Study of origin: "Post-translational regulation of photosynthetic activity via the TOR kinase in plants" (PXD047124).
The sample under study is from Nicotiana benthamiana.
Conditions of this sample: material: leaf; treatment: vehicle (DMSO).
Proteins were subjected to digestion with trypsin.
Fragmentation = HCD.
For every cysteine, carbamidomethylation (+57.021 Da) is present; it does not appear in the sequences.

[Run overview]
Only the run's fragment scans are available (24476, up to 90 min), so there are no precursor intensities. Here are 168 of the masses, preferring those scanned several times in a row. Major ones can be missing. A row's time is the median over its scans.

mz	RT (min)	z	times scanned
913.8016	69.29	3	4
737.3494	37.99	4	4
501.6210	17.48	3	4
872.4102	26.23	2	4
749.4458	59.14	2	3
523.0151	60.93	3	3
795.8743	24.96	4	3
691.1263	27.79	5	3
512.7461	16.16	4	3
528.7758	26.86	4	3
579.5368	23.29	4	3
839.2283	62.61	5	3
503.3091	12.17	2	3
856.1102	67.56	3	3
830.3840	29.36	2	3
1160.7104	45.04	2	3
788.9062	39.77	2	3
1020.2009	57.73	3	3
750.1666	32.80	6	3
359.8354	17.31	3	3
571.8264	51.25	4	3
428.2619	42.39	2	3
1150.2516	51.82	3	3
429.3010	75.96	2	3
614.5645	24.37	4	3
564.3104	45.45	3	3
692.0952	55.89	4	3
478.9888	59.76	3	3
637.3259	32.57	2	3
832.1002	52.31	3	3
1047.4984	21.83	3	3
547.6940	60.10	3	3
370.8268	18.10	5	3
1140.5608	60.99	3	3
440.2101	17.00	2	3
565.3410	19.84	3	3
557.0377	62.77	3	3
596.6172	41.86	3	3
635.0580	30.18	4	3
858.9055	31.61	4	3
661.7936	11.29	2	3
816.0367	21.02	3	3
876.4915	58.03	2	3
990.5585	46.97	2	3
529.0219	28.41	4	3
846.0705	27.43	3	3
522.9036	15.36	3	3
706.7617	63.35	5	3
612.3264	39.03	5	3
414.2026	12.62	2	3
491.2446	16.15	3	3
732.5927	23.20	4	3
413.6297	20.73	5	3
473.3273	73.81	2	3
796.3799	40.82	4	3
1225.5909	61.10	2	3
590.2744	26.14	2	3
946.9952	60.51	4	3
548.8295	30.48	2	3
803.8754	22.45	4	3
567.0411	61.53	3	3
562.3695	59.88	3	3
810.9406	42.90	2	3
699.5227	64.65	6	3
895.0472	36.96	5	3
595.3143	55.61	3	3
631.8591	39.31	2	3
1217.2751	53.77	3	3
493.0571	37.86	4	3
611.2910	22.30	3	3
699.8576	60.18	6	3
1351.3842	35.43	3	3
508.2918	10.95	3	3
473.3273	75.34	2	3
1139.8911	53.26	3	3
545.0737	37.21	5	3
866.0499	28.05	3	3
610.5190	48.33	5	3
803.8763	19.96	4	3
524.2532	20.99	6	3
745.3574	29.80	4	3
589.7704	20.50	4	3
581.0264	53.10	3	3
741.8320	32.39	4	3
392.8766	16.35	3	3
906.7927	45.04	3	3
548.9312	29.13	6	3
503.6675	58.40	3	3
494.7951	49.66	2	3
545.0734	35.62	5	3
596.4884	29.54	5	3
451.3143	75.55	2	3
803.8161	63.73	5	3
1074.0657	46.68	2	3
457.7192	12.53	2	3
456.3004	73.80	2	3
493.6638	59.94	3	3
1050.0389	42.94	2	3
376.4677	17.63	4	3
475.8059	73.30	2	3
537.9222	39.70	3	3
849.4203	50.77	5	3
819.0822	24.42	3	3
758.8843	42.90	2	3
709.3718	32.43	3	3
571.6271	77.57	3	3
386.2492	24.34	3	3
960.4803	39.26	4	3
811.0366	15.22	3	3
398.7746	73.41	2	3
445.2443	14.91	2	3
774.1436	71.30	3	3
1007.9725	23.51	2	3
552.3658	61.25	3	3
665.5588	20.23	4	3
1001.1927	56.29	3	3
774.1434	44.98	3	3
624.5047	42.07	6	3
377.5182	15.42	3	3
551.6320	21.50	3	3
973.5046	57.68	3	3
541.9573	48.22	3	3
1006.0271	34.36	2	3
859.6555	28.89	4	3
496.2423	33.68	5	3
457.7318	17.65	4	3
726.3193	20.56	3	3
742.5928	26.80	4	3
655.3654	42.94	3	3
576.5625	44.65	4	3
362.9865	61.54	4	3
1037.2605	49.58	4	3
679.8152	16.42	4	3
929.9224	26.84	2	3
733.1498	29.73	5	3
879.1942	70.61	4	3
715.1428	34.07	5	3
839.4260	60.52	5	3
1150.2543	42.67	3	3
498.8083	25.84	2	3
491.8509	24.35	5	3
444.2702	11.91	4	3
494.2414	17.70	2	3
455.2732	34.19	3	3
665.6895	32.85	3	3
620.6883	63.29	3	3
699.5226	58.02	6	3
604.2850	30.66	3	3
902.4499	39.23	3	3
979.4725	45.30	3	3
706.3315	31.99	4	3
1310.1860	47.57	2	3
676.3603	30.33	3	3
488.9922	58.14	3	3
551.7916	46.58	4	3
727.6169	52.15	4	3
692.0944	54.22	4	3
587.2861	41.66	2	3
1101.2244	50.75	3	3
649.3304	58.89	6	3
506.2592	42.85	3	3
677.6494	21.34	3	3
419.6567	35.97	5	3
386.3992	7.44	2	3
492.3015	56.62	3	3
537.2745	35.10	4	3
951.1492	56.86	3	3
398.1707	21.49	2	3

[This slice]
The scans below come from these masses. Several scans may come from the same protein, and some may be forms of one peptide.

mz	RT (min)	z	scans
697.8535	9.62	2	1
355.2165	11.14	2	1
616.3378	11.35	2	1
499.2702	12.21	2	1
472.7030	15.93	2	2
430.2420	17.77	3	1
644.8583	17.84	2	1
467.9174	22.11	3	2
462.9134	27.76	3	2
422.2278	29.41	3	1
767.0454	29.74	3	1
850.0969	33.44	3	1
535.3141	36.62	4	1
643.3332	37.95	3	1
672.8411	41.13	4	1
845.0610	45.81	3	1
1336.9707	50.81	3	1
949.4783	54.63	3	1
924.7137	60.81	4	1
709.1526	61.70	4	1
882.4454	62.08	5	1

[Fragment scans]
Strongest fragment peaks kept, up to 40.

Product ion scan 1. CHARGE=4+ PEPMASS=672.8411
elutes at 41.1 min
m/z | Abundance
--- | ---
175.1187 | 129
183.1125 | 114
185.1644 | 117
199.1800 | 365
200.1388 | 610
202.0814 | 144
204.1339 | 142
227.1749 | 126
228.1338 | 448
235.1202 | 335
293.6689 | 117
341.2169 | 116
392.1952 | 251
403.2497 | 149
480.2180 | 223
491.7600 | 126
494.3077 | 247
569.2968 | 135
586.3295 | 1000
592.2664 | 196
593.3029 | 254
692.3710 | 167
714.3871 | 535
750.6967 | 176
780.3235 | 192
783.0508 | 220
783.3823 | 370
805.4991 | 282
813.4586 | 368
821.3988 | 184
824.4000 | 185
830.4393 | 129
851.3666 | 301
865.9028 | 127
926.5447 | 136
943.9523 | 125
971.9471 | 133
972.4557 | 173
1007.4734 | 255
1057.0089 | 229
Peak labels: no assignments
Call: no peptide assigned

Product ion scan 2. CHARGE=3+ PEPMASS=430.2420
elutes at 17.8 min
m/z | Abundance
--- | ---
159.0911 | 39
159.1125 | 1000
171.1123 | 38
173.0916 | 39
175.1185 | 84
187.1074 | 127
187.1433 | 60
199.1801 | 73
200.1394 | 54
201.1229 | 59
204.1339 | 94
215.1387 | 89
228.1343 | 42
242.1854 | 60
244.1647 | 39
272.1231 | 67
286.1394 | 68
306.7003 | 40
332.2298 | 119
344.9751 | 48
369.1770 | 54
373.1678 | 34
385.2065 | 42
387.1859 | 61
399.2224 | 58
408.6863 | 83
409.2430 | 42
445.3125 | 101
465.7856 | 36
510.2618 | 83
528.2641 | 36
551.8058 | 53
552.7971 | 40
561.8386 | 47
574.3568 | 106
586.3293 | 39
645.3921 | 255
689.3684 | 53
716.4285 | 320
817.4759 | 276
Peak labels:
* 204.13 = y2
* 332.23 = y3
* 445.31 = y4
* 574.36 = y5
* 645.39 = y6
* 716.43 = y7
* 817.48 = y8
* 409.24 = y8++
* 465.79 = y9++
* 551.81 = y11++
* 187.11 = b2
* 159.11 = a2
* 173.09 = int TA
* 187.14 = int LT-CO
* 215.14 = int LT
* 242.19 = int LK
* 272.12 = int VGD
* 286.14 = int GDL
* 385.21 = int VGDL
* 387.19 = int GDLT
Call: SVGDLTAAELKGK, high

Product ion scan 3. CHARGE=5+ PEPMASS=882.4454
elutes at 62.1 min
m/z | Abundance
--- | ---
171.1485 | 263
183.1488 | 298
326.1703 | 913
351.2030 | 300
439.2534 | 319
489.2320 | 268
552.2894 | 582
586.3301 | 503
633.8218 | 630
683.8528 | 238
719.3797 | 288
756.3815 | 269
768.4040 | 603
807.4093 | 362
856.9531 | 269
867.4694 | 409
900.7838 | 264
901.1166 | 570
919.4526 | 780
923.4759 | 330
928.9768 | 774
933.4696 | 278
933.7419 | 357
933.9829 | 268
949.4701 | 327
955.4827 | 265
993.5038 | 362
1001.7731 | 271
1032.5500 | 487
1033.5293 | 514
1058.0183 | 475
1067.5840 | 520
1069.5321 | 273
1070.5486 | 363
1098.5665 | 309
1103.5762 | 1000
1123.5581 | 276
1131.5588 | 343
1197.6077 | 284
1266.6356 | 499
Peak labels: no assignments
Call: no reliable match

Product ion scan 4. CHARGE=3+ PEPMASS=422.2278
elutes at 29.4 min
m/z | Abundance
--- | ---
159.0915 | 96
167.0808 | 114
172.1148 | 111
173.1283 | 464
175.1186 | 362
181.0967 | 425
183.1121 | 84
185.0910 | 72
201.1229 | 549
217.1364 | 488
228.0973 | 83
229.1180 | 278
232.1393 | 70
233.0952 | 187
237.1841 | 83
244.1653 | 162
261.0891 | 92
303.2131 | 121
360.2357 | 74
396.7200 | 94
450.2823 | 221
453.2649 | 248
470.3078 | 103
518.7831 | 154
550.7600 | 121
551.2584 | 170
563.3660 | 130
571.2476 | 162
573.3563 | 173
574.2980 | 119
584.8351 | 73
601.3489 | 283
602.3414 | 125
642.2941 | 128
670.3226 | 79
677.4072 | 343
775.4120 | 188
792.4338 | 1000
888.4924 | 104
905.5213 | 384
Peak labels:
* 175.12 = y1
* 303.21 = y2
* 450.28 = y3
* 563.37 = y4
* 677.41 = y5
* 792.43 = y6
* 396.72 = y6++
* 905.52 = y7
* 453.26 = y7++
* 518.78 = y8++
* 229.12 = b2
* 775.41 = y6-NH3
* 888.49 = y7-NH3
* 574.30 = y9-H2O++
* 201.12 = a2
* 233.10 = int EM-CO
* 261.09 = int EM
Call: VEMIDNLFKR, high

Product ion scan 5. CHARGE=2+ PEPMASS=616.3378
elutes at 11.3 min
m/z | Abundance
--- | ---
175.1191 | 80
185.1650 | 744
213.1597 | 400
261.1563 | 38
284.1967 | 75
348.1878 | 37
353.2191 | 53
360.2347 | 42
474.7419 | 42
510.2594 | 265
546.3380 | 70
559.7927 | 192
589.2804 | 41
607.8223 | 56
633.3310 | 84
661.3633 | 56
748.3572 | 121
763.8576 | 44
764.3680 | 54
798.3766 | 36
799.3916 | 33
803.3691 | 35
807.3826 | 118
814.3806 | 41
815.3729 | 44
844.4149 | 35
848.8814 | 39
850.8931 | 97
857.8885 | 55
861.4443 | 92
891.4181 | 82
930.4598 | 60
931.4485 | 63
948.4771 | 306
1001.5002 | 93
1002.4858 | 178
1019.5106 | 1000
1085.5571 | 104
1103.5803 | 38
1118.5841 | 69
Peak labels:
* 261.16 = y2
* 348.19 = y3
* 633.33 = y5
* 748.36 = y6
* 861.44 = y7
* 948.48 = y8
* 474.74 = y8++
* 1019.51 = y9
* 510.26 = y9++
* 1118.58 = y10
* 559.79 = y10++
* 213.16 = b2
* 284.20 = b3
* 1085.56 = b10
* 844.41 = y7-NH3
* 930.46 = y8-H2O
* 931.45 = y8-NH3
* 1001.50 = y9-H2O
* 1002.49 = y9-NH3
* 353.22 = b4-H2O
* 185.17 = a2
* 607.82 = parent-NH3++
Call: LVASIDRESNK, high

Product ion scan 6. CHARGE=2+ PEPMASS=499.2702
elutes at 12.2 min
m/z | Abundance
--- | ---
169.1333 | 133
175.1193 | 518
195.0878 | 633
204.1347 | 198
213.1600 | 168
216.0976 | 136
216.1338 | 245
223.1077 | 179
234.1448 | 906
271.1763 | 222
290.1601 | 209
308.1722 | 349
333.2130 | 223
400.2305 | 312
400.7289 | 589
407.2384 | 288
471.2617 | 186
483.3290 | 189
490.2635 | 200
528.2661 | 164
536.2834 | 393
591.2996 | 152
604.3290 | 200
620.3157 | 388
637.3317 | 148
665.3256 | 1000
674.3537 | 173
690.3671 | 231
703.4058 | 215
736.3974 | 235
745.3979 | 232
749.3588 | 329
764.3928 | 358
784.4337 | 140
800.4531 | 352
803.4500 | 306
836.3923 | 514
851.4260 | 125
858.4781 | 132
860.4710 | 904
Peak labels:
* 234.14 = y2
* 333.21 = y3
* 591.30 = y5
* 690.37 = y6
* 803.45 = y7
* 860.47 = y8
* 195.09 = b2
* 308.17 = b3
* 407.24 = b4
* 536.28 = b5
* 665.33 = b6
* 764.39 = b7
* 851.43 = b8
* 216.13 = y2-H2O
* 290.16 = b3-H2O
* 637.33 = a6
* 736.40 = a7
* 490.26 = parent-H2O++
* 213.16 = int LV
Call: HGLVEEVSK, high

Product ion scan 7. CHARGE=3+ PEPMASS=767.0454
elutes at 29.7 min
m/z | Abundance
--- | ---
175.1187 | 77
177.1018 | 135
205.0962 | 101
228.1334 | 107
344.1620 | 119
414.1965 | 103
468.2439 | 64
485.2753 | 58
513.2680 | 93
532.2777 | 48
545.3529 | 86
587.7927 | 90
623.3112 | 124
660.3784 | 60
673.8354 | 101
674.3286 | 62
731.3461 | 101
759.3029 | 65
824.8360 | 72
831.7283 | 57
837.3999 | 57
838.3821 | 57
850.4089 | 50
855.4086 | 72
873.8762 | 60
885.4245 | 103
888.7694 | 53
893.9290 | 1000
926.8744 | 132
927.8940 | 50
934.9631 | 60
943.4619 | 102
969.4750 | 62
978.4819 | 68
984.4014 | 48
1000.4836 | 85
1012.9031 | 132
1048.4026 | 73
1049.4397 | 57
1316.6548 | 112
Peak labels:
* 175.12 = y1
* 545.35 = y4
* 660.38 = y5
* 673.84 = y11++
* 731.35 = y12++
* 893.93 = y15++
* 943.46 = y16++
* 1000.48 = y17++
* 414.20 = b4
* 513.27 = b5
* 885.42 = y15-NH3++
* 228.13 = int LN
Call: ADLNVPLDDNQ[Deamidated]NITDDTRIR, low; alternatively ADLNVPLDDNQN[Deamidated]ITDDTRIR, very low; alternatively ADLNVPLDDN[Deamidated]QNITDDTRIR, very low
Positional isomers that this scan does not fully resolve.

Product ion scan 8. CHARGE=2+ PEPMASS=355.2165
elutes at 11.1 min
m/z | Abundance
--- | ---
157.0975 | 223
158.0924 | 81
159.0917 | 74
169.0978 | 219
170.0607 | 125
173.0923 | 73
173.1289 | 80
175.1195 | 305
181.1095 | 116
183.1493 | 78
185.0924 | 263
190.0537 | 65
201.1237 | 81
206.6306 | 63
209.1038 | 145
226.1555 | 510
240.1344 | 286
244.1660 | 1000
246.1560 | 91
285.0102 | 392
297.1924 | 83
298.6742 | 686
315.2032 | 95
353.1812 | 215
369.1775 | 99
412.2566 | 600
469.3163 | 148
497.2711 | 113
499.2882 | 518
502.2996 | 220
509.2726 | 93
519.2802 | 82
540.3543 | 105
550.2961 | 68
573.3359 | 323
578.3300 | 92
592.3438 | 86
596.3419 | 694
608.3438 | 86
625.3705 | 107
Peak labels:
* 244.17 = y2
* 315.20 = y3
* 412.26 = y4
* 206.63 = y4++
* 499.29 = y5
* 596.34 = y6
* 298.67 = y6++
* 226.16 = y2-H2O
* 297.19 = y3-H2O
* 578.33 = y6-H2O
* 183.15 = a2
* 157.10 = int PS-CO
* 169.10 = int PA
* 185.09 = int PS
* 353.18 = int PSPA
Call: LPSPAPK, fairly high

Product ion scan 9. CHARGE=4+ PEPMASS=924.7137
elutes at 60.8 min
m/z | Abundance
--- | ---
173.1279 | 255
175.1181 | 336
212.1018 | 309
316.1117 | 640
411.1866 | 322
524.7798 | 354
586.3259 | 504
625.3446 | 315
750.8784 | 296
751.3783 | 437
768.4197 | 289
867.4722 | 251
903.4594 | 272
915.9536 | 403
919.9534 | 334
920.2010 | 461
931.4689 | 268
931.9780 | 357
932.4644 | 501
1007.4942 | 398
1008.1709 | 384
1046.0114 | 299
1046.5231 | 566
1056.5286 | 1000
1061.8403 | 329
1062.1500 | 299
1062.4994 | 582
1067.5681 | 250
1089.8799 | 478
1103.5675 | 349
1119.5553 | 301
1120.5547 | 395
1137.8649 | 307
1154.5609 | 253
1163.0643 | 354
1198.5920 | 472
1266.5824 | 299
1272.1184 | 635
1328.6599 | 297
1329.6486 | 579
Peak labels:
* 175.12 = y1
* 524.78 = y9++
* 750.88 = y13++
* 931.47 = y16++
* 1046.01 = y18++
* 1119.56 = y19++
* 1163.06 = y20++
* 1198.59 = y21++
* 1272.12 = y22++
* 1328.66 = y23++
* 1007.49 = y27+++
* 1056.53 = y28+++
* 316.11 = b3
* 1154.56 = y20-NH3++
* 411.19 = b4-H2O
* 919.95 = parent-H2O++++
* 920.20 = parent-NH3++++
* 751.38 = y13++ M+1
* 931.98 = y16++ M+1
Call: EGELVFGVAHIFASFNDTFIHVTDLSGRETMVR isolated at M+1, fairly high

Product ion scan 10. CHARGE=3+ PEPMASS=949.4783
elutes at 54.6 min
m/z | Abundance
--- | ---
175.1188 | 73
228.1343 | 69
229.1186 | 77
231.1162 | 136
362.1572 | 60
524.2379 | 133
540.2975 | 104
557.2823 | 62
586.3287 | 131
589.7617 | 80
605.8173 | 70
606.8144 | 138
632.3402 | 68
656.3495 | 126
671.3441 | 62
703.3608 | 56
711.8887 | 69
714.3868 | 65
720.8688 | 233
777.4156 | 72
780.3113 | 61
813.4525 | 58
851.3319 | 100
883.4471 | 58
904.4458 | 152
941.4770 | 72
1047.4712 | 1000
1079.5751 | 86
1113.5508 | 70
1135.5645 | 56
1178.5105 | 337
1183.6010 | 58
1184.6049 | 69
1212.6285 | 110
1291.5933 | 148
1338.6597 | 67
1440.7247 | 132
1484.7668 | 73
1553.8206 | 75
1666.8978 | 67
Peak labels:
* 175.12 = y1
* 780.31 = y6
* 1047.47 = y9
* 524.24 = y9++
* 1178.51 = y10
* 589.76 = y10++
* 1291.59 = y11
* 231.12 = b2
* 362.16 = b3
* 1113.55 = b10
* 557.28 = b10++
* 1212.63 = b11
* 606.81 = b11++
* 656.35 = b12++
* 1440.72 = b13
* 720.87 = b13++
* 1553.82 = b14
* 777.42 = b14++
* 1666.90 = b15
* 1184.60 = y21-H2O++
* 228.13 = int NL
* 229.12 = int VE
Call: MVMPGDRVNLVVELIMPVACEQGMR isolated at M+2, fairly high

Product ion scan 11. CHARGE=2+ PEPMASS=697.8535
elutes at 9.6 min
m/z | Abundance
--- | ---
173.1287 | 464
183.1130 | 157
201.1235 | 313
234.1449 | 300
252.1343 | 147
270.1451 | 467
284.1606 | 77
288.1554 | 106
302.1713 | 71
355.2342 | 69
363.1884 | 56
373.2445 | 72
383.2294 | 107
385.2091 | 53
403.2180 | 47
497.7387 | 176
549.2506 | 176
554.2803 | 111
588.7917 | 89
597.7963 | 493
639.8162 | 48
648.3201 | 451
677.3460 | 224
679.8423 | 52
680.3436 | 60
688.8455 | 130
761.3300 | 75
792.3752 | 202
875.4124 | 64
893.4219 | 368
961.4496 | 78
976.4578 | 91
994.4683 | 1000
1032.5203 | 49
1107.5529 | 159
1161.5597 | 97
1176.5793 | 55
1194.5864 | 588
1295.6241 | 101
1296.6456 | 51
Peak labels:
* 234.14 = y2
* 363.19 = y3
* 549.25 = y5
* 677.35 = y6
* 792.38 = y7
* 893.42 = y8
* 994.47 = y9
* 497.74 = y9++
* 1107.55 = y10
* 554.28 = y10++
* 1194.59 = y11
* 597.80 = y11++
* 1295.62 = y12
* 648.32 = y12++
* 201.12 = b2
* 288.16 = b3
* 1032.52 = b10
* 1161.56 = b11
* 875.41 = y8-H2O
* 976.46 = y9-H2O
* 1176.58 = y11-H2O
* 588.79 = y11-H2O++
* 183.11 = b2-H2O
* 270.15 = b3-H2O
* 383.23 = b4-H2O
* 173.13 = a2
* 688.85 = parent-H2O++
* 284.16 = int TSI-H2O
* 302.17 = int TSI
* 403.22 = int TSIT
Call: VTSITTDKGEESK, high

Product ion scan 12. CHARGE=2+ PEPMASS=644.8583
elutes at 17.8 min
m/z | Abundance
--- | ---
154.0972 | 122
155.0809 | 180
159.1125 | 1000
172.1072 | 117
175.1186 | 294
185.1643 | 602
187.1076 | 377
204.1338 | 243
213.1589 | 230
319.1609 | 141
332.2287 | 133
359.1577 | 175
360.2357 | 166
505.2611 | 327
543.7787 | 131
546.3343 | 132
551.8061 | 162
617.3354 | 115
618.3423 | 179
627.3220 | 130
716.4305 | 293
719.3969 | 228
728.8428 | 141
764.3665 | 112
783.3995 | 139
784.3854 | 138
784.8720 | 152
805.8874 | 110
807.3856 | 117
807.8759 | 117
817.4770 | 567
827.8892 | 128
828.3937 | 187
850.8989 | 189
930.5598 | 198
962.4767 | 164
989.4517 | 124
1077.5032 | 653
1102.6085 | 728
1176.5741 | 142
The same neutral mass as scan 2, in a different charge state and at about the same time. Recurring here: scan 2's b2, y2, y3, y7, y8 and y11++.
Peak labels:
* 204.13 = y2
* 332.23 = y3
* 716.43 = y7
* 817.48 = y8
* 930.56 = y9
* 1102.61 = y11
* 551.81 = y11++
* 187.11 = b2
* 359.16 = b4
* 159.11 = a2
Call: SVGDLTAAELKGK, high

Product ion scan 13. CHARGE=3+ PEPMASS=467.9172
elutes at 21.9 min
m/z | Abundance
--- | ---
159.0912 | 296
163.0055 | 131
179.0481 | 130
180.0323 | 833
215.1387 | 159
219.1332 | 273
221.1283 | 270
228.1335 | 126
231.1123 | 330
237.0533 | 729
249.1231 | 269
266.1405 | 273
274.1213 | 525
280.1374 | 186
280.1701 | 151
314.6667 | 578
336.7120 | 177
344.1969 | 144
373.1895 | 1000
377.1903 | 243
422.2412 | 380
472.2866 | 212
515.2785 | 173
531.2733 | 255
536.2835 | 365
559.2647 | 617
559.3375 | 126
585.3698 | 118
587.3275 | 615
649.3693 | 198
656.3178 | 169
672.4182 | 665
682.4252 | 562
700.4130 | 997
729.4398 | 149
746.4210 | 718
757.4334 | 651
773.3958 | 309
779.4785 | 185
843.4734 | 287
Peak labels:
* 422.24 = y3
* 536.28 = y4
* 649.37 = y5
* 746.42 = y6
* 656.32 = b6
* 472.29 = y4-CH4SO
* 585.37 = y5-CH4SO
* 682.43 = y6-CH4SO
Call: DIQEIGPINM[Oxidation]KK, medium

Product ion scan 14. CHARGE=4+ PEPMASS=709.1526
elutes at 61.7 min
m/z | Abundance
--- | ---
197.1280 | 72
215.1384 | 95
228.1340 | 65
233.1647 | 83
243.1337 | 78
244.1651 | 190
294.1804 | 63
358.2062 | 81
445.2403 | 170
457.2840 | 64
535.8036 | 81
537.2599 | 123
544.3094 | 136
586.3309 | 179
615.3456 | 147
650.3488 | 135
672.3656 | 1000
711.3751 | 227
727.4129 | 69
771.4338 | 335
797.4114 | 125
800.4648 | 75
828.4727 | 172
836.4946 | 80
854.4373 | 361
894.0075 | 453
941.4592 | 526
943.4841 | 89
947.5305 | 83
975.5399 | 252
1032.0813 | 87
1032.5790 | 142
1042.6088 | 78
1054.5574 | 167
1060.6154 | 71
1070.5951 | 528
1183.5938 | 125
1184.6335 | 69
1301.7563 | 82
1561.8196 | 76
Peak labels:
* 244.17 = y2
* 358.21 = y3
* 445.24 = y4
* 544.31 = y5
* 615.35 = y6
* 672.37 = y7
* 771.43 = y8
* 800.46 = b8
* 947.53 = b9
* 1060.62 = b10
* 1301.76 = b12
* 836.49 = b15++
* 894.01 = b16++
* 975.54 = b17++
* 1032.08 = b18++
* 1042.61 = b10-H2O
* 233.16 = a2
* 215.14 = int EL-CO
* 228.13 = int VAG
* 243.13 = int EL
* 1032.58 = b18++ M+1
Call: FLKPSVAGFLLQKELDYLVGAVSNPK, high

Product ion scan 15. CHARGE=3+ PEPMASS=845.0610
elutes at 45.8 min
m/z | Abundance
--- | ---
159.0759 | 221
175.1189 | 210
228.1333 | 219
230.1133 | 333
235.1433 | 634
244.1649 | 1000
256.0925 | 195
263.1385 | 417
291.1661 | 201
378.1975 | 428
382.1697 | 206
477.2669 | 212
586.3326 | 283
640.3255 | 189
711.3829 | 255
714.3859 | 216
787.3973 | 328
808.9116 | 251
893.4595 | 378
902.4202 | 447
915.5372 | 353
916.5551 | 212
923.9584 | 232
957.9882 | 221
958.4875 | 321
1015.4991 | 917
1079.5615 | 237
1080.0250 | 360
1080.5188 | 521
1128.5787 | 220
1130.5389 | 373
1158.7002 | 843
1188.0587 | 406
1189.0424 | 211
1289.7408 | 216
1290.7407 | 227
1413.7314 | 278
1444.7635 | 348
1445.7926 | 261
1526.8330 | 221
Peak labels:
* 291.17 = y3
* 378.20 = y4
* 477.27 = y5
* 640.33 = y6
* 787.40 = y7
* 902.42 = y8
* 1015.50 = y9
* 1128.58 = y10
* 893.46 = y16++
* 957.99 = y17++
* 1080.03 = y19++
* 1130.54 = y20++
* 1188.06 = y21++
* 159.08 = b2
* 256.09 = b3-H2O
* 958.49 = y17++ M+1
* 1080.52 = y19++ M+1
Call: ASDTEDEGIMREALLDFYVSSGK, high

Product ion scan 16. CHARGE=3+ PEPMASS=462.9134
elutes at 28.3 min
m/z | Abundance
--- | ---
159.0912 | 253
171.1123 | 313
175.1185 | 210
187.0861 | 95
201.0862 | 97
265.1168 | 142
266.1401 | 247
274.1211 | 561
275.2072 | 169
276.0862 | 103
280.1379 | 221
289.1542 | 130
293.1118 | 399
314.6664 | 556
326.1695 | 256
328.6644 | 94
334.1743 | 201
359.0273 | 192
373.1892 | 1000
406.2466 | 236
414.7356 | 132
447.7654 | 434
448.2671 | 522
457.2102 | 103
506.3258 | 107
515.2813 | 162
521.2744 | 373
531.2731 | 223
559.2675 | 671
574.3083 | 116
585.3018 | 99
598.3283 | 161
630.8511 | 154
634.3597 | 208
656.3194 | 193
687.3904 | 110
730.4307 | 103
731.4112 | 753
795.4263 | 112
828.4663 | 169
Peak labels:
* 275.21 = y2
* 406.25 = y3
* 521.27 = y4
* 634.36 = y5
* 731.41 = y6
* 656.32 = b6
Call: DIQEIGPIN[Deamidated]MKK, medium

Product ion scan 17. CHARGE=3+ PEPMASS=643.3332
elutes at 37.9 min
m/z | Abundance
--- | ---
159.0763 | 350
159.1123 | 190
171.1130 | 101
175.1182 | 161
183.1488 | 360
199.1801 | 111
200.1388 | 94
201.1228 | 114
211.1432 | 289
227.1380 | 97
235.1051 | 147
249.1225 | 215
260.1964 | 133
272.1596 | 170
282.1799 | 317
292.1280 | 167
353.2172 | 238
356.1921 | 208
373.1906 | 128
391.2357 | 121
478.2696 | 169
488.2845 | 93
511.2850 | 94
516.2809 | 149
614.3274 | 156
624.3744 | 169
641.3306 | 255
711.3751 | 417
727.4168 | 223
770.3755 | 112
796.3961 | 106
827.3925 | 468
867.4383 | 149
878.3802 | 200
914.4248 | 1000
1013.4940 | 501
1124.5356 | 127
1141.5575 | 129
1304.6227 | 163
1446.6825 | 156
Peak labels:
* 260.20 = y2
* 391.24 = y3
* 478.27 = y4
* 641.33 = y5
* 770.38 = y6
* 827.39 = y7
* 914.42 = y8
* 1013.49 = y9
* 1141.56 = y10
* 1304.62 = y11
* 1446.68 = y13
* 159.08 = b2
* 272.16 = b3
* 624.37 = b7
* 1124.54 = y10-NH3
* 183.15 = int LP-CO
* 211.14 = int LP
* 235.11 = int AY
* 282.18 = int ALP
* 292.13 = int YQ
* 353.22 = int PIAA
* 516.28 = int PIAAY
Call: SALPIAAYQVSGEYSMIK, high

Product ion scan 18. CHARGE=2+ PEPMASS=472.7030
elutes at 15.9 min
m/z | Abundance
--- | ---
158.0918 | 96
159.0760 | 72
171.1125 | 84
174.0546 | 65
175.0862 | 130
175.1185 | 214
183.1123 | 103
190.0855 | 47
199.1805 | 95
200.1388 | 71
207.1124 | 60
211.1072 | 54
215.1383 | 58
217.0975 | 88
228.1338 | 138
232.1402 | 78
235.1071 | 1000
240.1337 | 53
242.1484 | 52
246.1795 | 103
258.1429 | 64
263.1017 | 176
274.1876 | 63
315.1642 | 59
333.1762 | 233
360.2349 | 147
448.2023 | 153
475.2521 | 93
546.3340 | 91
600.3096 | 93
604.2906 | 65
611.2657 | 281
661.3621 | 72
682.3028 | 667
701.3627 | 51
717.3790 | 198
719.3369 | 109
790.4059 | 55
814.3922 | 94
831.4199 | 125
Peak labels:
* 333.18 = y3
* 448.20 = y4
* 611.27 = y5
* 682.30 = y6
* 263.10 = b2
* 258.14 = y2-H2O
* 315.16 = y3-H2O
* 235.11 = a2
Call: DFAYDGEK, high

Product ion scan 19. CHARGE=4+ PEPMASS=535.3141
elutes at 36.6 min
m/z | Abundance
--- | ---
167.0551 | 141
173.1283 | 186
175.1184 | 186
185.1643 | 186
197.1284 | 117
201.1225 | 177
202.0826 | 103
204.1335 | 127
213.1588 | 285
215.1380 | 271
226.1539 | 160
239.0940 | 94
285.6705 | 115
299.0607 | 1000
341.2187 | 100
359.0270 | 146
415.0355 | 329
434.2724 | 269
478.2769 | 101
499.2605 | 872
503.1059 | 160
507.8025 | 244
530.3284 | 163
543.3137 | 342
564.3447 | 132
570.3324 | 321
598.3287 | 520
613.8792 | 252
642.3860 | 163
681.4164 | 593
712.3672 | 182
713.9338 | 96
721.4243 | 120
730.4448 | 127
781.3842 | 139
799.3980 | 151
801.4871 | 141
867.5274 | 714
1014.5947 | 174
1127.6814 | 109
Peak labels:
* 543.31 = y5
* 642.39 = y6
* 867.53 = y8
* 434.27 = y8++
* 1014.59 = y9
* 507.80 = y9++
* 1127.68 = y10
* 564.34 = y10++
* 613.88 = y11++
* 713.93 = y13++
* 499.26 = b5
* 598.33 = b6
* 712.37 = b7
* 799.40 = b8
* 781.38 = b8-H2O
* 570.33 = a6
* 173.13 = int SI-CO
* 185.16 = int IV-CO
* 197.13 = int VP
* 201.12 = int SI
* 202.08 = int NS
* 213.16 = int IV
* 226.15 = int PK
Call: ARDVGVNSIVLFPKVPDALK, high

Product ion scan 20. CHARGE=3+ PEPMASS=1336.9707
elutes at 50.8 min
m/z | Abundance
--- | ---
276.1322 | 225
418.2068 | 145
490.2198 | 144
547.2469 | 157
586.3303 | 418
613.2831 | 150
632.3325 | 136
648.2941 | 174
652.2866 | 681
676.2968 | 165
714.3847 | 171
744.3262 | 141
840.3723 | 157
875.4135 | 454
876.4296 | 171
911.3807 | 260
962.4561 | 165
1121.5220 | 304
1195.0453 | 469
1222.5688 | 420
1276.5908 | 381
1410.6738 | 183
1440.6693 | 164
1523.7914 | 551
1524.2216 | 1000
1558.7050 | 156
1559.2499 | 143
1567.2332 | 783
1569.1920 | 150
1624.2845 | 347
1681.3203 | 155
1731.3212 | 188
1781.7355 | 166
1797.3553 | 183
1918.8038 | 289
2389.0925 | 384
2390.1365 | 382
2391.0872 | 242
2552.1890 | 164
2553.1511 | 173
Peak labels:
* 652.29 = y5
* 911.38 = y8
* 1121.52 = y10
* 1222.57 = y11
* 1781.74 = y16
* 1918.80 = y17
* 2389.09 = y21
* 1195.05 = y21++
* 2552.19 = y22
* 1276.59 = y22++
* 1567.23 = y28++
* 1731.32 = y31++
* 418.21 = b4
* 547.25 = b5
* 648.29 = b6
* 875.41 = b8
* 962.46 = b9
* 1558.71 = y28-NH3++
* 744.33 = b7-H2O
* 276.13 = int FQ
Call: AAFQETNISPANLVYPLFIHEGEEDTPIGAMPGCYR isolated at M+1, fairly high

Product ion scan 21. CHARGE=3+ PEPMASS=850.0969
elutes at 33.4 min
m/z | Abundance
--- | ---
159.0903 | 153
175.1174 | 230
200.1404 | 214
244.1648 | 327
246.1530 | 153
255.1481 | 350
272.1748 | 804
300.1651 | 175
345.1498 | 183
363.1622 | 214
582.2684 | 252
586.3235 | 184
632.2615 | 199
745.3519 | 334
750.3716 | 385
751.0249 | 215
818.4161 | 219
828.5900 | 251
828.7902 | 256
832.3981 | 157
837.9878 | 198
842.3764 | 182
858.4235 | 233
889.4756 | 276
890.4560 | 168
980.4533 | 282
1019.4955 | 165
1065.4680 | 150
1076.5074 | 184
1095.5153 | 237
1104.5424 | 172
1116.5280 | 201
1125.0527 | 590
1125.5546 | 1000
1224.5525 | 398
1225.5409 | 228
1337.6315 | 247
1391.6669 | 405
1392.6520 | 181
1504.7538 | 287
Peak labels:
* 244.16 = y2
* 818.42 = y8
* 889.48 = y9
* 1104.54 = y11
* 1391.67 = y14
* 1504.75 = y15
* 1019.50 = y20++
* 1076.51 = y21++
* 1125.05 = y22++
* 750.37 = y22+++
* 300.17 = b2
* 1116.53 = y22-NH3++
* 272.17 = a2
* 632.26 = int PNGSEF
* 159.09 = imm. W
* 1125.55 = y22++ M+1
Call: WLPNGSEFILGTESQASNSSAKPK, fairly high

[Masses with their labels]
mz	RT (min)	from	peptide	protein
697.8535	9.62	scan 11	VTSITTDKGEESK	TUFA
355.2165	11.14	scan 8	LPSPAPK	DNA ligase 1-like (A0A1U7W3E8)
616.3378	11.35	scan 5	LVASIDRESNK	DNA ligase 1-like (A0A1U7W3E8)
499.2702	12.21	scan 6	HGLVEEVSK	Delta-aminolevulinic acid dehydratase (A0A1U7X7J1)
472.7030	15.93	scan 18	DFAYDGEK	AGO4-2 (Q2LFC1)
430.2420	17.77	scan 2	SVGDLTAAELKGK	Phosphoglycerate kinase, chloroplastic (Q42961)
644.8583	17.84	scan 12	SVGDLTAAELKGK	Phosphoglycerate kinase, chloroplastic (Q42961)
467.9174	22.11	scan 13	DIQEIGPINM[Oxidation]KK (uncertain)	Endoribonuclease Dicer homolog 3a (A0A1S4DGS6), if the peptide is right
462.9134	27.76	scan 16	DIQEIGPIN[Deamidated]MKK (uncertain)	Endoribonuclease Dicer homolog 3a (A0A1S4DGS6), if the peptide is right
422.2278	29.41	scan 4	VEMIDNLFKR	AGO4-2 (Q2LFC1)
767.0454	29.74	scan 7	ADLNVPLDDNQ[Deamidated]NITDDTRIR (site uncertain)	Phosphoglycerate kinase, chloroplastic (Q42961)
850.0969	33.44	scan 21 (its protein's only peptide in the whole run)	WLPNGSEFILGTESQASNSSAKPK	DNA-directed RNA polymerases I and III subunit RPAC1 (A0A1S3ZK75) (rests on one peptide)
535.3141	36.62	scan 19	ARDVGVNSIVLFPKVPDALK	Delta-aminolevulinic acid dehydratase (A0A1U7X7J1)
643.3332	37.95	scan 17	SALPIAAYQVSGEYSMIK	Delta-aminolevulinic acid dehydratase (A0A1U7X7J1)
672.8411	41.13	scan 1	unknown	-
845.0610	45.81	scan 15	ASDTEDEGIMREALLDFYVSSGK	AGO4-2 (Q2LFC1)
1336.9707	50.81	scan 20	AAFQETNISPANLVYPLFIHEGEEDTPIGAMPGCYR isolated at M+1	Delta-aminolevulinic acid dehydratase (A0A1U7X7J1)
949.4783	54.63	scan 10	MVMPGDRVNLVVELIMPVACEQGMR isolated at M+2	TUFA
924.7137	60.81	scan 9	EGELVFGVAHIFASFNDTFIHVTDLSGRETMVR isolated at M+1	40S ribosomal protein S14-2 (A0A1U7X6S8)
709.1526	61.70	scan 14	FLKPSVAGFLLQKELDYLVGAVSNPK	Phosphoglycerate kinase, chloroplastic (Q42961)
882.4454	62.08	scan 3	unknown	-

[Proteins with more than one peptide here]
- Scans 2, 7, 12 and 14: 3 peptides of Phosphoglycerate kinase, chloroplastic (Q42961, Nicotiana tabacum). These scans cover residues 80-92, 98-117 and 240-265 of its 481 residues.
- Scans 4, 15 and 18: 3 peptides of AGO4-2 (Q2LFC1, Nicotiana benthamiana). These scans cover residues 113-120 and 680-712 of its 905 residues.
- Scans 5 and 8: 2 peptides of DNA ligase 1-like (LOC104223389, A0A1U7W3E8, Nicotiana sylvestris). These scans cover residues 231-241 and 497-503 of its 653 residues.
- Scans 6, 17, 19 and 20: 4 peptides of Delta-aminolevulinic acid dehydratase (LOC104235927, A0A1U7X7J1, Nicotiana sylvestris). These scans cover residues 119-154, 159-187 and 367-384 of its 430 residues.
- Scans 10 and 11: 2 peptides of Elongation factor TuA, chloroplastic (TUFA, Q40450, Nicotiana sylvestris). These scans cover residues 421-458 of its 478 residues.